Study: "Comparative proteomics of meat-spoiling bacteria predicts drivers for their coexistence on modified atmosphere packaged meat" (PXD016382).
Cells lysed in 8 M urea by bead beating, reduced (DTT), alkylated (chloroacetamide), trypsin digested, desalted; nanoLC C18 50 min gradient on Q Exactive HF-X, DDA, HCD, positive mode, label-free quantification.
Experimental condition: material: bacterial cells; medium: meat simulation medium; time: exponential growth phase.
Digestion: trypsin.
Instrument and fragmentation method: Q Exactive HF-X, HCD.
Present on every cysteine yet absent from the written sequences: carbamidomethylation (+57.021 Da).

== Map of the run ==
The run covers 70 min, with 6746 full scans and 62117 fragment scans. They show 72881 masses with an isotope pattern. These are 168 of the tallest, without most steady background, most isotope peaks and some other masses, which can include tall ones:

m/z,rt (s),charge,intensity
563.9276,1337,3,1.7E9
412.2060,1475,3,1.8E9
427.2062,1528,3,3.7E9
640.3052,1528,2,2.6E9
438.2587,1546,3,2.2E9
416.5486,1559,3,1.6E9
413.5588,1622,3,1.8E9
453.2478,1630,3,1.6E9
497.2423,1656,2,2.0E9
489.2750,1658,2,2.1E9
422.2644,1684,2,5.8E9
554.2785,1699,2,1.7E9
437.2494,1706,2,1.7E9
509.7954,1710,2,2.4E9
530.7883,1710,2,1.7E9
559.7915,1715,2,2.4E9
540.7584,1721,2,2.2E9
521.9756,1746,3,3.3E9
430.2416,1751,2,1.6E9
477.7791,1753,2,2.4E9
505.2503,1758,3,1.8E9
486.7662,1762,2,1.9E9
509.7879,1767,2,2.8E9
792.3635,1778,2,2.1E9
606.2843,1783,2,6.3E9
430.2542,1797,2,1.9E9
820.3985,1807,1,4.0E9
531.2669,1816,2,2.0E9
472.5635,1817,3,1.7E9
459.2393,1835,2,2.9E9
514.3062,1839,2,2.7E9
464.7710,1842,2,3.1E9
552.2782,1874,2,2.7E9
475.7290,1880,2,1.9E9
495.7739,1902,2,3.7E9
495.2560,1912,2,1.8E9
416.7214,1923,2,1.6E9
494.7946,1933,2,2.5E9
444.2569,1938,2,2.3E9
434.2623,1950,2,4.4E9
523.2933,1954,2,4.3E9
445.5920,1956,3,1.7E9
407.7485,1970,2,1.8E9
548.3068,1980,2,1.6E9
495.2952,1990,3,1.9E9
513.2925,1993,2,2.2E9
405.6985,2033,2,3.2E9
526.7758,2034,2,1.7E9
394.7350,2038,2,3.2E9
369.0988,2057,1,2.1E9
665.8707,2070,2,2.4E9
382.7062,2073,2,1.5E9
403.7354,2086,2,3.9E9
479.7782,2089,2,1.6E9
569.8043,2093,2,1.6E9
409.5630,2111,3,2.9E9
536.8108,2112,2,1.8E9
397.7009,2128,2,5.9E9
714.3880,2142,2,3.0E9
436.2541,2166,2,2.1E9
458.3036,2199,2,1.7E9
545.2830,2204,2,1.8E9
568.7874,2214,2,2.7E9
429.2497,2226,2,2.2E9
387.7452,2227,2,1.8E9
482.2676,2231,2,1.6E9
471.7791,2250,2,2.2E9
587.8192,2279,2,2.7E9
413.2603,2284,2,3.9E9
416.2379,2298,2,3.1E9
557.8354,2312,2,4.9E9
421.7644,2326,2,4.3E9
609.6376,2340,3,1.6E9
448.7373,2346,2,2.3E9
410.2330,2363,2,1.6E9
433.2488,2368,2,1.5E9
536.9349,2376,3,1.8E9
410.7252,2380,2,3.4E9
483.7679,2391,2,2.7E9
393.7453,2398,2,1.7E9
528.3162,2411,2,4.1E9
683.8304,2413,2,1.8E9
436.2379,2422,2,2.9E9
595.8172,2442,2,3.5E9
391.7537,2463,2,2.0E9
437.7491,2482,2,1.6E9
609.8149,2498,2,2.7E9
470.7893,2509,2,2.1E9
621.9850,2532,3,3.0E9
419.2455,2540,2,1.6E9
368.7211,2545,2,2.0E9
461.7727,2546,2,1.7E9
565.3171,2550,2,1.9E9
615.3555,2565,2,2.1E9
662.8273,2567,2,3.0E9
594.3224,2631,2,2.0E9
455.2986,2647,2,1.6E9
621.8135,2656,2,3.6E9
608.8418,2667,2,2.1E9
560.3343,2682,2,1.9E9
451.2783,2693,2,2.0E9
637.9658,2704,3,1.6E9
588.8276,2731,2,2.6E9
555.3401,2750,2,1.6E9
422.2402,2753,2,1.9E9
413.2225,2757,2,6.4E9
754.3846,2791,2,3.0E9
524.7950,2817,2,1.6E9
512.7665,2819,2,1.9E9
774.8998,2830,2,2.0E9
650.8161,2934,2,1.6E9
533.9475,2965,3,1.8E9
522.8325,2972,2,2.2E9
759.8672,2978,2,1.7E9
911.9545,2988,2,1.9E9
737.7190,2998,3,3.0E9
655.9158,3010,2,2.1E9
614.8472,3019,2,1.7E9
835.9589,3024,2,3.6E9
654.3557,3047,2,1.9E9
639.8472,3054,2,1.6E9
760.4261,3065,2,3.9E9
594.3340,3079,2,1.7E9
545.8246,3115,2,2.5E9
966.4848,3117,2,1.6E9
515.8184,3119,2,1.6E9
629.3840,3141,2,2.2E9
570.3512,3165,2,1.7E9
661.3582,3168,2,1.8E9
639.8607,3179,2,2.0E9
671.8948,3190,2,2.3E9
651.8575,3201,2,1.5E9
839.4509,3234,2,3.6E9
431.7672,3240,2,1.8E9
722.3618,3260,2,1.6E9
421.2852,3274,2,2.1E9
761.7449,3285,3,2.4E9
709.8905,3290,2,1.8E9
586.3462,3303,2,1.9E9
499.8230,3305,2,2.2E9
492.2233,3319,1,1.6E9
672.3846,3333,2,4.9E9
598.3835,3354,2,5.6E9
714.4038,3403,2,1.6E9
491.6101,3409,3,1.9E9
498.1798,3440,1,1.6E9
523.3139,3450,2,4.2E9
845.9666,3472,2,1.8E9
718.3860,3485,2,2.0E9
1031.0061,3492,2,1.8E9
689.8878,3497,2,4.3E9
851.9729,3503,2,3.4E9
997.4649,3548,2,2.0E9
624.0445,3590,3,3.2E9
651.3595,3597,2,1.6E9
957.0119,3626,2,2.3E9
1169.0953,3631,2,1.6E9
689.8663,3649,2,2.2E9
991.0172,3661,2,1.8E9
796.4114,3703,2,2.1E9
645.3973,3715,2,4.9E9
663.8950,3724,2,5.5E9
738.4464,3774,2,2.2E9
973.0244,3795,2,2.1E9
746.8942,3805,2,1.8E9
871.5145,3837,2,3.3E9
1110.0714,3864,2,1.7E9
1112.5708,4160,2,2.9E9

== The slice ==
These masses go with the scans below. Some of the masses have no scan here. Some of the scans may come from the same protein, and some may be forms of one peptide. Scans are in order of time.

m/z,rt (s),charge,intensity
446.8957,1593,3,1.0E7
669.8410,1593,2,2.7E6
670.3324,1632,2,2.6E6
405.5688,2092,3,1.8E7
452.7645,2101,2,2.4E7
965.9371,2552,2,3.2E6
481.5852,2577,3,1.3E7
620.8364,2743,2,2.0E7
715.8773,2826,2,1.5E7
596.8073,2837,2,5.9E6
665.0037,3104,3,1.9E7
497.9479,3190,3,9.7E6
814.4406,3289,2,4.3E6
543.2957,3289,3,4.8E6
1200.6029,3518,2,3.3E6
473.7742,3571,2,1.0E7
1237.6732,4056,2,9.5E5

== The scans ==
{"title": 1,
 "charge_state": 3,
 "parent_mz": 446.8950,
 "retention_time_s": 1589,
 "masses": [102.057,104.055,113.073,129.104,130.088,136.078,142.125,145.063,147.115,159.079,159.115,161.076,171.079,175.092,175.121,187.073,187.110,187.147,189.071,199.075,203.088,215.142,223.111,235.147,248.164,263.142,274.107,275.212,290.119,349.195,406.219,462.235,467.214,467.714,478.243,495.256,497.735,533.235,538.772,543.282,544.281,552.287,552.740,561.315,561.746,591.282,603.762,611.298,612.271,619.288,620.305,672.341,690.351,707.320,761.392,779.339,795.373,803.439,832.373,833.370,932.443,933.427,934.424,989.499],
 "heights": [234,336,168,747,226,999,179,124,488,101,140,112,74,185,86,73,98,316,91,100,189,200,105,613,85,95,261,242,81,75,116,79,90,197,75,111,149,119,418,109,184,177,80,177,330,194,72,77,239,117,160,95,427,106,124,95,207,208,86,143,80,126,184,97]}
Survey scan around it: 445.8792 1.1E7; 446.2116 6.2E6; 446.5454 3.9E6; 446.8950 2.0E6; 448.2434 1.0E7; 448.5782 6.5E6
Identified fragments:
mz,ion
147.115,y1
275.212,y2
690.351,y6
803.439,y7
989.499,y9
495.256,y9(2+)
538.772,y10(2+)
620.305,y11(2+)
263.142,b2
129.104,y1-18
130.088,y1-17
187.110,y3-17(2+)
544.281,y5-17
672.341,y6-18
611.298,y11-18(2+)
235.147,a2
274.107,internal-SGE
102.057,imm. E
136.078,imm. Y
Rank 1: VYSGELENGDKK
Match confidence: 0.99

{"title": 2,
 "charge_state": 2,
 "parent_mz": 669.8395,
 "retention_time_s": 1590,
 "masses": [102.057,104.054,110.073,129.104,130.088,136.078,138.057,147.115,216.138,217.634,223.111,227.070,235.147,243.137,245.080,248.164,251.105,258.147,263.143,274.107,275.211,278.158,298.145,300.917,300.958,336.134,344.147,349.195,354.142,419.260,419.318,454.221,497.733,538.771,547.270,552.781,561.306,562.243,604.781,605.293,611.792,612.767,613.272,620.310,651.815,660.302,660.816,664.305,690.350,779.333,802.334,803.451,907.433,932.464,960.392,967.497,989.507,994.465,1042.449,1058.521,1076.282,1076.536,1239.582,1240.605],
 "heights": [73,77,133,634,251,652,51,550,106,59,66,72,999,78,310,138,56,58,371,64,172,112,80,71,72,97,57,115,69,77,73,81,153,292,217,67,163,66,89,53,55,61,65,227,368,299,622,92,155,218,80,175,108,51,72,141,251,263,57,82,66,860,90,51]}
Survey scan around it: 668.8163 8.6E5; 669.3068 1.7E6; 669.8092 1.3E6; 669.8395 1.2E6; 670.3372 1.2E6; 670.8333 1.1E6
Same neutral mass as scan 1, at another charge and at about the same time. Shared peaks include scan 1's b2, y1, y2, y6, y9, y10(2+) and y11(2+).
Identified fragments:
mz,ion
147.115,y1
275.211,y2
561.306,y5
690.350,y6
989.507,y9
1076.536,y10
538.771,y10(2+)
620.310,y11(2+)
263.143,b2
129.104,y1-18
130.088,y1-17
1058.521,y10-18
611.792,y11-17(2+)
235.147,a2
223.111,internal-YS-28
243.137,internal-EL
251.105,internal-YS
274.107,internal-SGE
102.057,imm. E
136.078,imm. Y
Rank 1: VYSGELENGDKK
Match confidence: 0.99

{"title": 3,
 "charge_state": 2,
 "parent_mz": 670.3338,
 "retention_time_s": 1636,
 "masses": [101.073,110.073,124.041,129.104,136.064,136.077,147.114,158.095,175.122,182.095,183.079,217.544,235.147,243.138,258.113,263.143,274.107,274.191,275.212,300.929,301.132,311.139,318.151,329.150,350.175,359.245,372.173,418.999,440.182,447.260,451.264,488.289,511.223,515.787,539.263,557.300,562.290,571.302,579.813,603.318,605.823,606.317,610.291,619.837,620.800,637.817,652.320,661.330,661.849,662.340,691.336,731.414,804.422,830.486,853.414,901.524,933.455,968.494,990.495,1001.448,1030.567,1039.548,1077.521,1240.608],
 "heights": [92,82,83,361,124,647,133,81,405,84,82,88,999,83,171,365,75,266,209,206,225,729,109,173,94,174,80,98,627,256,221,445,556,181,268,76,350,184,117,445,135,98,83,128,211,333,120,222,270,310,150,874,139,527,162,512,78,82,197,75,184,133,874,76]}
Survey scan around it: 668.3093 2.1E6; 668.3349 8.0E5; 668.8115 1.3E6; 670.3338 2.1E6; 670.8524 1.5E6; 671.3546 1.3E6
Compared with scan 2, this peptide measures about 0.99 Da heavier. Shared peaks include scan 2's b2, y1 and y2. Shifted by that mass, divided by the ion's charge: that scan's y5 to 562.290, y6 to 691.336, y9 to 990.495, y10 to 1077.521, y10(2+) to 539.263.
Identified fragments:
mz,ion
147.114,y1
275.212,y2
447.260,y4
562.290,y5
691.336,y6
804.422,y7
933.455,y8
990.495,y9
1077.521,y10
539.263,y10(2+)
620.800,y11(2+)
263.143,b2
350.175,b3
129.104,y1-18
235.147,a2
661.330,p-18(2+)
274.107,internal-SGE
136.077,imm. Y
Rank 1: VYSGELEN[Deamidated]GDKK
Match confidence: 0.99

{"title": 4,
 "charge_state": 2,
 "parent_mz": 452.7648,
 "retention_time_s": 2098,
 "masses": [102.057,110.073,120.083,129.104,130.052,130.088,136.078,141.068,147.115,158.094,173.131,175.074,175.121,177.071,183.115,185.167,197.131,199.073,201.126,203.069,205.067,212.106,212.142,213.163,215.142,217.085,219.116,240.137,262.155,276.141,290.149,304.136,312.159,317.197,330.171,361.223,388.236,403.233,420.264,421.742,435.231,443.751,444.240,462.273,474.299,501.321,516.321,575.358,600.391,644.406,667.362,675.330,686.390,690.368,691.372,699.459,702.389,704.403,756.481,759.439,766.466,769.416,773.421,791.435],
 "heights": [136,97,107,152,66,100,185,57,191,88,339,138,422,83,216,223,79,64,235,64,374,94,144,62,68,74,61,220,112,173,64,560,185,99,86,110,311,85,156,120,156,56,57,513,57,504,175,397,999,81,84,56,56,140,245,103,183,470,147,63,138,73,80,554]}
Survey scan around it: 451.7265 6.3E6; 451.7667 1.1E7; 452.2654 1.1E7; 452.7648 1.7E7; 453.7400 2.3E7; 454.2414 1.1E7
Identified fragments:
mz,ion
175.121,y1
262.155,y2
361.223,y3
462.273,y4
575.358,y5
704.403,y6
791.435,y7
201.126,b2
330.171,b3
158.094,y1-17
686.390,y6-18
773.421,y7-18
183.115,b2-18
312.159,b3-18
173.131,a2
102.057,imm. E
Rank 1: LSEITVSR
Match confidence: 0.99

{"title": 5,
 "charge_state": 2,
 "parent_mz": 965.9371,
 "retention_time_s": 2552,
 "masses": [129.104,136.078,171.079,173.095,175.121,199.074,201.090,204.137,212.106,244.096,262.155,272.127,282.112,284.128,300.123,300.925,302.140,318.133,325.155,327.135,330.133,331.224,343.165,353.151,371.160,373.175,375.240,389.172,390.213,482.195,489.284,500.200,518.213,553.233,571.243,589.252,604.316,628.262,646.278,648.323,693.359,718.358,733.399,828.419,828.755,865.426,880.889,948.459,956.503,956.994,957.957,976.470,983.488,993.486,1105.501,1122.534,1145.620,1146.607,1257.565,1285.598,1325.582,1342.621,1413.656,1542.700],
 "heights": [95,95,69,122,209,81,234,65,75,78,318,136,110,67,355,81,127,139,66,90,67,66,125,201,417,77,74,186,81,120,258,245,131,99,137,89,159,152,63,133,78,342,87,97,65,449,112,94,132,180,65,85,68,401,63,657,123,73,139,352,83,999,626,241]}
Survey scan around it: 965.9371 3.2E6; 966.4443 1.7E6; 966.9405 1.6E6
Identified fragments:
mz,ion
175.121,y1
262.155,y2
375.240,y3
489.284,y4
604.316,y5
718.358,y6
865.426,y7
993.486,y8
1122.534,y9
1285.598,y10
1342.621,y11
1413.656,y12
1542.700,y13
318.133,b3
389.172,b4
518.213,b5
589.252,b6
646.278,b7
1105.501,y9-17
1325.582,y11-17
199.074,b2-18
300.123,b3-18
371.160,b4-18
500.200,b5-18
571.243,b6-18
628.262,b7-18
173.095,internal-TA
201.090,internal-AE
272.127,internal-AEA
284.128,internal-TAE-18
302.140,internal-TAE
343.165,internal-DNI
373.175,internal-TAEA
136.078,imm. Y
Rank 1: ESTAEAGYEQFNDNISR
Match confidence: 0.99

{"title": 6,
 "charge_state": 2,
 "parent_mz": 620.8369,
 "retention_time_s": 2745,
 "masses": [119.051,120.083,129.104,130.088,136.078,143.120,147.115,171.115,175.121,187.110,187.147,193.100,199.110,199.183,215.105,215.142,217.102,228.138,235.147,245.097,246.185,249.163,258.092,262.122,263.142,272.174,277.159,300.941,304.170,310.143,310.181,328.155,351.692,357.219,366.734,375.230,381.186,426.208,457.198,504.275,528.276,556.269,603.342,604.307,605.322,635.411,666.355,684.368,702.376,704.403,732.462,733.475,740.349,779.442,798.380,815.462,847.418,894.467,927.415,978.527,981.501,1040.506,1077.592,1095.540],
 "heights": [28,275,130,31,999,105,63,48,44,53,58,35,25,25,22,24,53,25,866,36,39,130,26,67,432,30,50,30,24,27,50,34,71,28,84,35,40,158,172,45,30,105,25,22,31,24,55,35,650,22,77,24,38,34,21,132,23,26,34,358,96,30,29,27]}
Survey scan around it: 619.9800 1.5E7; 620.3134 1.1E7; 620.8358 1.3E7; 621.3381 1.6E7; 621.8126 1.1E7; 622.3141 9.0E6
Identified fragments:
mz,ion
147.115,y1
246.185,y2
375.230,y3
504.275,y4
605.322,y5
702.376,y6
351.692,y6(2+)
815.462,y7
978.527,y8
1077.592,y9
263.142,b2
426.208,b3
129.104,y1-18
130.088,y1-17
357.219,y3-18
684.368,y6-18
235.147,a2
171.115,internal-PT-28
199.110,internal-PT
249.163,internal-YL-28
277.159,internal-YL
310.143,internal-PTE-18
328.155,internal-PTE
457.198,internal-PTEE
556.269,internal-PTEEV
136.078,imm. Y
Rank 1: YVYLPTEEVK
Match confidence: 0.99
Probably mixed in: FNSDINLEYK, charge 2, m/z 621.81; its peaks: b2 262.122, y2 310.181, y5 666.355, y6 779.442, y7 894.467, y8 981.501, y9 1095.540

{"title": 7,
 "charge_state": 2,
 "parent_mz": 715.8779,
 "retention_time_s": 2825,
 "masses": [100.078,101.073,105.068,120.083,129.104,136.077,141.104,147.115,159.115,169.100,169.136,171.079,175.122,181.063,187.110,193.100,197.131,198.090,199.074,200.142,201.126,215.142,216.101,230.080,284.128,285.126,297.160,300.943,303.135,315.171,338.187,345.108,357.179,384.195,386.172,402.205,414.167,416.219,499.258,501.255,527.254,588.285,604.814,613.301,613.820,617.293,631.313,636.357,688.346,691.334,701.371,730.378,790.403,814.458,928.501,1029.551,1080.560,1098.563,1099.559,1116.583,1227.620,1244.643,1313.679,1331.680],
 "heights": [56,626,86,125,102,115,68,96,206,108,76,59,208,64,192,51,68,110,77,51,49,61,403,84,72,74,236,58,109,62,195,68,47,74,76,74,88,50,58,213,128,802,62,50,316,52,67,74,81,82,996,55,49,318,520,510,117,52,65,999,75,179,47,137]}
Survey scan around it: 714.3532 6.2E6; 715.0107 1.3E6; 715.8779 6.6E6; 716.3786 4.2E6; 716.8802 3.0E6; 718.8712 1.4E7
Identified fragments:
mz,ion
175.122,y1
338.187,y2
501.255,y3
588.285,y4
701.371,y5
814.458,y6
928.501,y7
1029.551,y8
1116.583,y9
1244.643,y10
1331.680,y11
187.110,b2
315.171,b3
402.205,b4
617.293,b6
730.378,b7
1098.563,y9-18
1099.559,y9-17
1227.620,y10-17
613.820,y10-18(2+)
169.100,b2-18
297.160,b3-18
384.195,b4-18
159.115,a2
198.090,internal-SQ-18
201.126,internal-LS
216.101,internal-SQ
303.135,internal-SQS
416.219,internal-STNI
527.254,internal-LSYY
101.073,imm. Q
136.077,imm. Y
Rank 1: VSQSTNILSYYR
Match confidence: 0.99

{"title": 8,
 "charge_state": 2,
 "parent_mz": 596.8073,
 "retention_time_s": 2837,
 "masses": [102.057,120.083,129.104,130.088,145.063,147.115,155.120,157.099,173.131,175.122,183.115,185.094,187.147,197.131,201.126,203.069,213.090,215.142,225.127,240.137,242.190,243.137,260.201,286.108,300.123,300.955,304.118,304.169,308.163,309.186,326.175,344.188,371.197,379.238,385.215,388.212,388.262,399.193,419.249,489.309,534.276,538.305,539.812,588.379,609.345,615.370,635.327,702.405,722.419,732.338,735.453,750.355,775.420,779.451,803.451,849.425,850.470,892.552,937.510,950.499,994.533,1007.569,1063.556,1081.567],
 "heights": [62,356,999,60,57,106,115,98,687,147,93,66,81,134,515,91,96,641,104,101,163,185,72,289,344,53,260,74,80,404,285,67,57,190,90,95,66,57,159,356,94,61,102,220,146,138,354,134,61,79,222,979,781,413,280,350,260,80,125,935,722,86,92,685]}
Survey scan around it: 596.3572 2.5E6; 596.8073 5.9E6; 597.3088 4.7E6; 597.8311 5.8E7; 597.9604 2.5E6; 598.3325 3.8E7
Identified fragments:
mz,ion
175.122,y1
419.249,y3
534.276,y4
635.327,y5
750.355,y6
849.425,y7
1063.556,y9
243.137,b2
344.188,b3
732.338,y6-18
225.127,b2-18
326.175,b3-18
102.057,a1
215.142,a2
Rank 1: ELTVDTDIMR
Match confidence: 0.99

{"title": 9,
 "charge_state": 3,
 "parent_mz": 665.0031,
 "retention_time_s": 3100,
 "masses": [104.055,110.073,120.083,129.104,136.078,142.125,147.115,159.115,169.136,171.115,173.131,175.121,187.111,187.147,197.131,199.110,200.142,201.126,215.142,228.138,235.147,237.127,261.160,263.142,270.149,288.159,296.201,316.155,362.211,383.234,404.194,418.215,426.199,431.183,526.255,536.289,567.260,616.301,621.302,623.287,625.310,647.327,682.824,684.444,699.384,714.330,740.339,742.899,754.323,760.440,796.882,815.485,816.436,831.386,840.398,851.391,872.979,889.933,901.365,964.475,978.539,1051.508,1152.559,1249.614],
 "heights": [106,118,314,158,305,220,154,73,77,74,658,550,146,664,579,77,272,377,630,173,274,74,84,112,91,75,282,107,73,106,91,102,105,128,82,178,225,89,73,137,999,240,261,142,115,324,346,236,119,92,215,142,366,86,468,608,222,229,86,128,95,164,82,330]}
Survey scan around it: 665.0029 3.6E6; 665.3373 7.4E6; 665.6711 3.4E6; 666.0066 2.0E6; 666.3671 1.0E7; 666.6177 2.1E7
Identified fragments:
mz,ion
175.121,y1
404.194,y3
567.260,y4
714.330,y5
851.391,y6
426.199,y6(2+)
964.475,y7
1051.508,y8
526.255,y8(2+)
1152.559,y9
1249.614,y10
625.310,y10(2+)
682.824,y11(2+)
740.339,y12(2+)
796.882,y13(2+)
840.398,y14(2+)
889.933,y15(2+)
215.142,b2
616.301,y10-18(2+)
831.386,y14-18(2+)
197.131,b2-18
296.201,b3-18
383.234,b4-18
187.147,a2
159.115,internal-VS-28
171.115,internal-PT-28
173.131,internal-TV-28
187.111,internal-VS
199.110,internal-PT
201.126,internal-TV
270.149,internal-TVS-18
288.159,internal-TVS
316.155,internal-SLD
431.183,internal-SLDD
536.289,internal-PTSIH
110.073,imm. H
120.083,imm. F
136.078,imm. Y
Rank 1: ITVSLDDPTSIHFYNDR
Match confidence: 0.99

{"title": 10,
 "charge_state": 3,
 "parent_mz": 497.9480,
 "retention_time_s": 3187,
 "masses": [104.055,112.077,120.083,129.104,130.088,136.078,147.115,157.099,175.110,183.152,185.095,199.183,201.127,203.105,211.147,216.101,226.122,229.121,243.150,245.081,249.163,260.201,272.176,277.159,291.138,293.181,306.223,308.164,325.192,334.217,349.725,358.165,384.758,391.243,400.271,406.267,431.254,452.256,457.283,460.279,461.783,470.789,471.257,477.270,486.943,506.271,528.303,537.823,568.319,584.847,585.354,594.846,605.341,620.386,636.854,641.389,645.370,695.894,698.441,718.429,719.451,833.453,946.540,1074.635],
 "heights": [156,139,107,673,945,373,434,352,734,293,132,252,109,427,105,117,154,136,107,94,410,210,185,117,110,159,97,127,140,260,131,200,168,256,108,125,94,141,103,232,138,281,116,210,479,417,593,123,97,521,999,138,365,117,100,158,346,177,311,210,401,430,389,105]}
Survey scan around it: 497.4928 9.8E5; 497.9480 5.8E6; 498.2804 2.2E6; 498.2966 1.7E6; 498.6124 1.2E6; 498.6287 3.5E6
Identified fragments:
mz,ion
147.115,y1
260.201,y2
391.243,y3
506.271,y4
605.341,y5
718.429,y6
833.453,y7
946.540,y8
1074.635,y9
537.823,y9(2+)
594.846,y10(2+)
645.370,y11(2+)
695.894,y12(2+)
203.105,b2
129.104,y1-18
130.088,y1-17
636.854,y11-17(2+)
185.095,b2-18
175.110,a2
457.283,internal-TNKL
104.055,imm. M
Rank 1: TTTNKLDLVDMLK
Match confidence: 0.99
Probably mixed in: NPILDELIGQKPR, charge 3, m/z 498.30; its peaks: y2 272.176, b3 325.192, y3 400.271, y5 585.354, y6 698.441

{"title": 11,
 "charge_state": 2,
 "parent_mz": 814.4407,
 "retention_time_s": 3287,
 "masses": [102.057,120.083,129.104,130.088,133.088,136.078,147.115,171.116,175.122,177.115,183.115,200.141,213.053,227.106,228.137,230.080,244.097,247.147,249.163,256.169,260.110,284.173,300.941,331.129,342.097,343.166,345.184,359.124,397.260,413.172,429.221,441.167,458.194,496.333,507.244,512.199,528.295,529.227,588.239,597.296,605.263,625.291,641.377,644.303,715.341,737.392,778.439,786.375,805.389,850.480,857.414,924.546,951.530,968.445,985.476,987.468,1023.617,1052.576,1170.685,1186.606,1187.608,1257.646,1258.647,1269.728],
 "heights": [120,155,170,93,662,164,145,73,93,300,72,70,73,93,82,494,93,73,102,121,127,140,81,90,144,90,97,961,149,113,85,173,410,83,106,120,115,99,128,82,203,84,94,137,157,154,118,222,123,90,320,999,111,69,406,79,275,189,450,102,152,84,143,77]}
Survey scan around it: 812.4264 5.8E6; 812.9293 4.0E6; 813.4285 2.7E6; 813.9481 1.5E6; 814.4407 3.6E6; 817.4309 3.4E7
Identified fragments:
mz,ion
147.115,y1
284.173,y2
397.260,y3
496.333,y4
924.546,y8
1023.617,y9
1170.685,y10
230.080,b2
359.124,b3
458.194,b4
605.263,b5
129.104,y1-18
130.088,y1-17
213.053,b2-17
342.097,b3-17
441.167,b4-17
588.239,b5-17
331.129,a3
244.097,internal-NE
247.147,internal-VF
343.166,internal-NEV
429.221,internal-VPTM
528.295,internal-PTMVV
641.377,internal-PTMVVL
102.057,imm. E
120.083,imm. F
Rank 1: DNEVFVPTMVVLHK
Match confidence: 0.99

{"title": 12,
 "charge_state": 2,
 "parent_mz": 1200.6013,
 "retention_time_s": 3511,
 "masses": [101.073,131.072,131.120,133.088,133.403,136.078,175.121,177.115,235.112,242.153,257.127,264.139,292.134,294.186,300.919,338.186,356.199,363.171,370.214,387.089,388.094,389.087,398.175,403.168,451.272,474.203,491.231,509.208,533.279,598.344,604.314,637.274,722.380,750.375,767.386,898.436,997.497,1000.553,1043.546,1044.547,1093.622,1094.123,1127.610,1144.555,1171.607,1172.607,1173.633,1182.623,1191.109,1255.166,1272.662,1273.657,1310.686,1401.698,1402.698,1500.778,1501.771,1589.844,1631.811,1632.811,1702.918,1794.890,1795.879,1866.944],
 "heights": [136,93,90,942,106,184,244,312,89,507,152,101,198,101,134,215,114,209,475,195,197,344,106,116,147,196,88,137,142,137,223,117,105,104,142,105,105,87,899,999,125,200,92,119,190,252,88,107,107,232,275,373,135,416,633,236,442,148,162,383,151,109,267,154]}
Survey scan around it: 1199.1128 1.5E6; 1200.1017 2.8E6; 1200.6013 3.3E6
Identified fragments:
mz,ion
175.121,y1
338.186,y2
451.272,y3
598.344,y4
1043.546,y8
1171.607,y9
1272.662,y10
1401.698,y11
1500.778,y12
1631.811,y13
1794.890,y14
242.153,b2
370.214,b3
533.279,b4
604.314,b5
767.386,b6
997.497,b8
363.171,internal-QYA
398.175,internal-YAY
491.231,internal-QQYA
101.073,imm. Q
136.078,imm. Y
1044.547,y8 isotope
1172.607,y9 isotope
1273.657,y10 isotope
1402.698,y11 isotope
1501.771,y12 isotope
1632.811,y13 isotope
1795.879,y14 isotope
Rank 1: LQQYAYMVETQPNSFFIYR isolated at M+2
Match confidence: 0.99

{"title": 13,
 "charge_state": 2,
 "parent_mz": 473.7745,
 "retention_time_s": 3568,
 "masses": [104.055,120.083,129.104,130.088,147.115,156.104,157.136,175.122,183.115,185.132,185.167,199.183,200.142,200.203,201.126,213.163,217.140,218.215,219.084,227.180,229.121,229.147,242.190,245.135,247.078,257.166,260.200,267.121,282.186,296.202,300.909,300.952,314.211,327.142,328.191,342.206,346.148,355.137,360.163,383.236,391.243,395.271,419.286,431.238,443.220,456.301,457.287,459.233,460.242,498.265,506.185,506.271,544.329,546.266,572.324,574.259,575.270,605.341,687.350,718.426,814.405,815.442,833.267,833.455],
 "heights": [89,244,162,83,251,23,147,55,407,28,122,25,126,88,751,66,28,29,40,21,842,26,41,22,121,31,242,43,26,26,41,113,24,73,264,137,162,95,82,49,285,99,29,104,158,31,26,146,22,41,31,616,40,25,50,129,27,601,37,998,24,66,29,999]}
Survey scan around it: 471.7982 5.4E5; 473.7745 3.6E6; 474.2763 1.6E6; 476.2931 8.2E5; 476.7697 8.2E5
Relative to scan 10, this peptide measures about 545.29 Da lighter. The peaks in common include scan 10's y1, y2, y3, y4, y5, y6 and y7.
Identified fragments:
mz,ion
147.115,y1
260.200,y2
391.243,y3
506.271,y4
605.341,y5
718.426,y6
833.455,y7
229.121,b2
342.206,b3
687.350,b6
129.104,y1-18
130.088,y1-17
242.190,y2-18
815.442,y7-18
201.126,a2
314.211,a3
185.167,internal-LV-28
213.163,internal-LV
217.140,internal-ML-28
219.084,internal-DM-28
245.135,internal-ML
247.078,internal-DM
328.191,internal-DLV
346.148,internal-VDM
360.163,internal-DML
443.220,internal-DLVD
459.233,internal-LVDM
104.055,imm. M
Rank 1: LDLVDMLK
Match confidence: 0.99

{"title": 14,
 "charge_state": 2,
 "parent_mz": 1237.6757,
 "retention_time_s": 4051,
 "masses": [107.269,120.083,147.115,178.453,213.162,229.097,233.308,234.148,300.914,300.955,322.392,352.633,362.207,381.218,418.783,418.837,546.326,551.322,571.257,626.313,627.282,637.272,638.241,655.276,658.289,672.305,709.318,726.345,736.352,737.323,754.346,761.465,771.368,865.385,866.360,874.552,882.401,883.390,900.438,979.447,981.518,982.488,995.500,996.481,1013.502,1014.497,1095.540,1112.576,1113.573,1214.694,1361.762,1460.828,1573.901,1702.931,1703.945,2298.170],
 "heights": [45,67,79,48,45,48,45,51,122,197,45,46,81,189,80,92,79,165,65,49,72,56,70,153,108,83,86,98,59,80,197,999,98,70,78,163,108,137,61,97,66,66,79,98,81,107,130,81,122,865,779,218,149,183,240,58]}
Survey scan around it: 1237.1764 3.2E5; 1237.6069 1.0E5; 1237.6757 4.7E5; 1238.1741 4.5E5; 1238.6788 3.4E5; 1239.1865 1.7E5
Identified fragments:
mz,ion
147.115,y1
234.148,y2
381.218,y3
551.322,y5
761.465,y7
874.552,y8
1214.694,y11
1361.762,y12
1460.828,y13
1573.901,y14
672.305,b6
771.368,b7
1013.502,b9
1112.576,b10
655.276,b6-17
754.346,b7-17
882.401,b8-18
883.390,b8-17
995.500,b9-18
996.481,b9-17
1095.540,b10-17
213.162,internal-LV
229.097,internal-NN
120.083,imm. F
1014.497,b9 isotope
1113.573,b10 isotope
Rank 1: LSENNNVELVFPNELPLGLFSK isolated at M+1
Match confidence: 0.99

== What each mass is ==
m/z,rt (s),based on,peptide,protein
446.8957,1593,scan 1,VYSGELENGDKK,Regulatory protein YycH domain-containing protein (A0A5F0MG99)
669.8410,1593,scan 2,VYSGELENGDKK,Regulatory protein YycH domain-containing protein (A0A5F0MG99)
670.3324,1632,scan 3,VYSGELEN[Deamidated]GDKK,Regulatory protein YycH domain-containing protein (A0A5F0MG99)
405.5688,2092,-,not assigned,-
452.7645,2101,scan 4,LSEITVSR,Regulatory protein YycH domain-containing protein (A0A5F0MG99)
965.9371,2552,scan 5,ESTAEAGYEQFNDNISR,Regulatory protein YycH domain-containing protein (A0A5F0MG99)
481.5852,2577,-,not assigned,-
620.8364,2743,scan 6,YVYLPTEEVK,Regulatory protein YycH domain-containing protein (A0A5F0MG99)
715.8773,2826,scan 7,VSQSTNILSYYR,Regulatory protein YycH domain-containing protein (A0A5F0MG99)
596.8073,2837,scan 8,ELTVDTDIMR,Regulatory protein YycH domain-containing protein (A0A5F0MG99)
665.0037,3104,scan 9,ITVSLDDPTSIHFYNDR,Regulatory protein YycH domain-containing protein (A0A5F0MG99)
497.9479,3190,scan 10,TTTNKLDLVDMLK,Regulatory protein YycH domain-containing protein (A0A5F0MG99)
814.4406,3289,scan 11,DNEVFVPTMVVLHK,Regulatory protein YycH domain-containing protein (A0A5F0MG99)
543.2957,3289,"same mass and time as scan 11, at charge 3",DNEVFVPTMVVLHK,Regulatory protein YycH domain-containing protein (A0A5F0MG99)
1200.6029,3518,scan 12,LQQYAYMVETQPNSFFIYR isolated at M+2,Regulatory protein YycH domain-containing protein (A0A5F0MG99)
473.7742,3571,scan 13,LDLVDMLK,Regulatory protein YycH domain-containing protein (A0A5F0MG99)
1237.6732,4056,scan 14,LSENNNVELVFPNELPLGLFSK isolated at M+1,Regulatory protein YycH domain-containing protein (A0A5F0MG99)

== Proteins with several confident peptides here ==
- Scans 1, 2, 3, 4, 5, 6, 7, 8, 9, 10, 11, 12, 13 and 14: 12 peptides of Regulatory protein YycH domain-containing protein (CKN69_02780, A0A5F0MG99). These scans cover residues 45-52, 54-67, 72-81, 110-131, 148-164, 168-179, 204-232, 242-258, 261-272 and 275-287 of its 445 residues.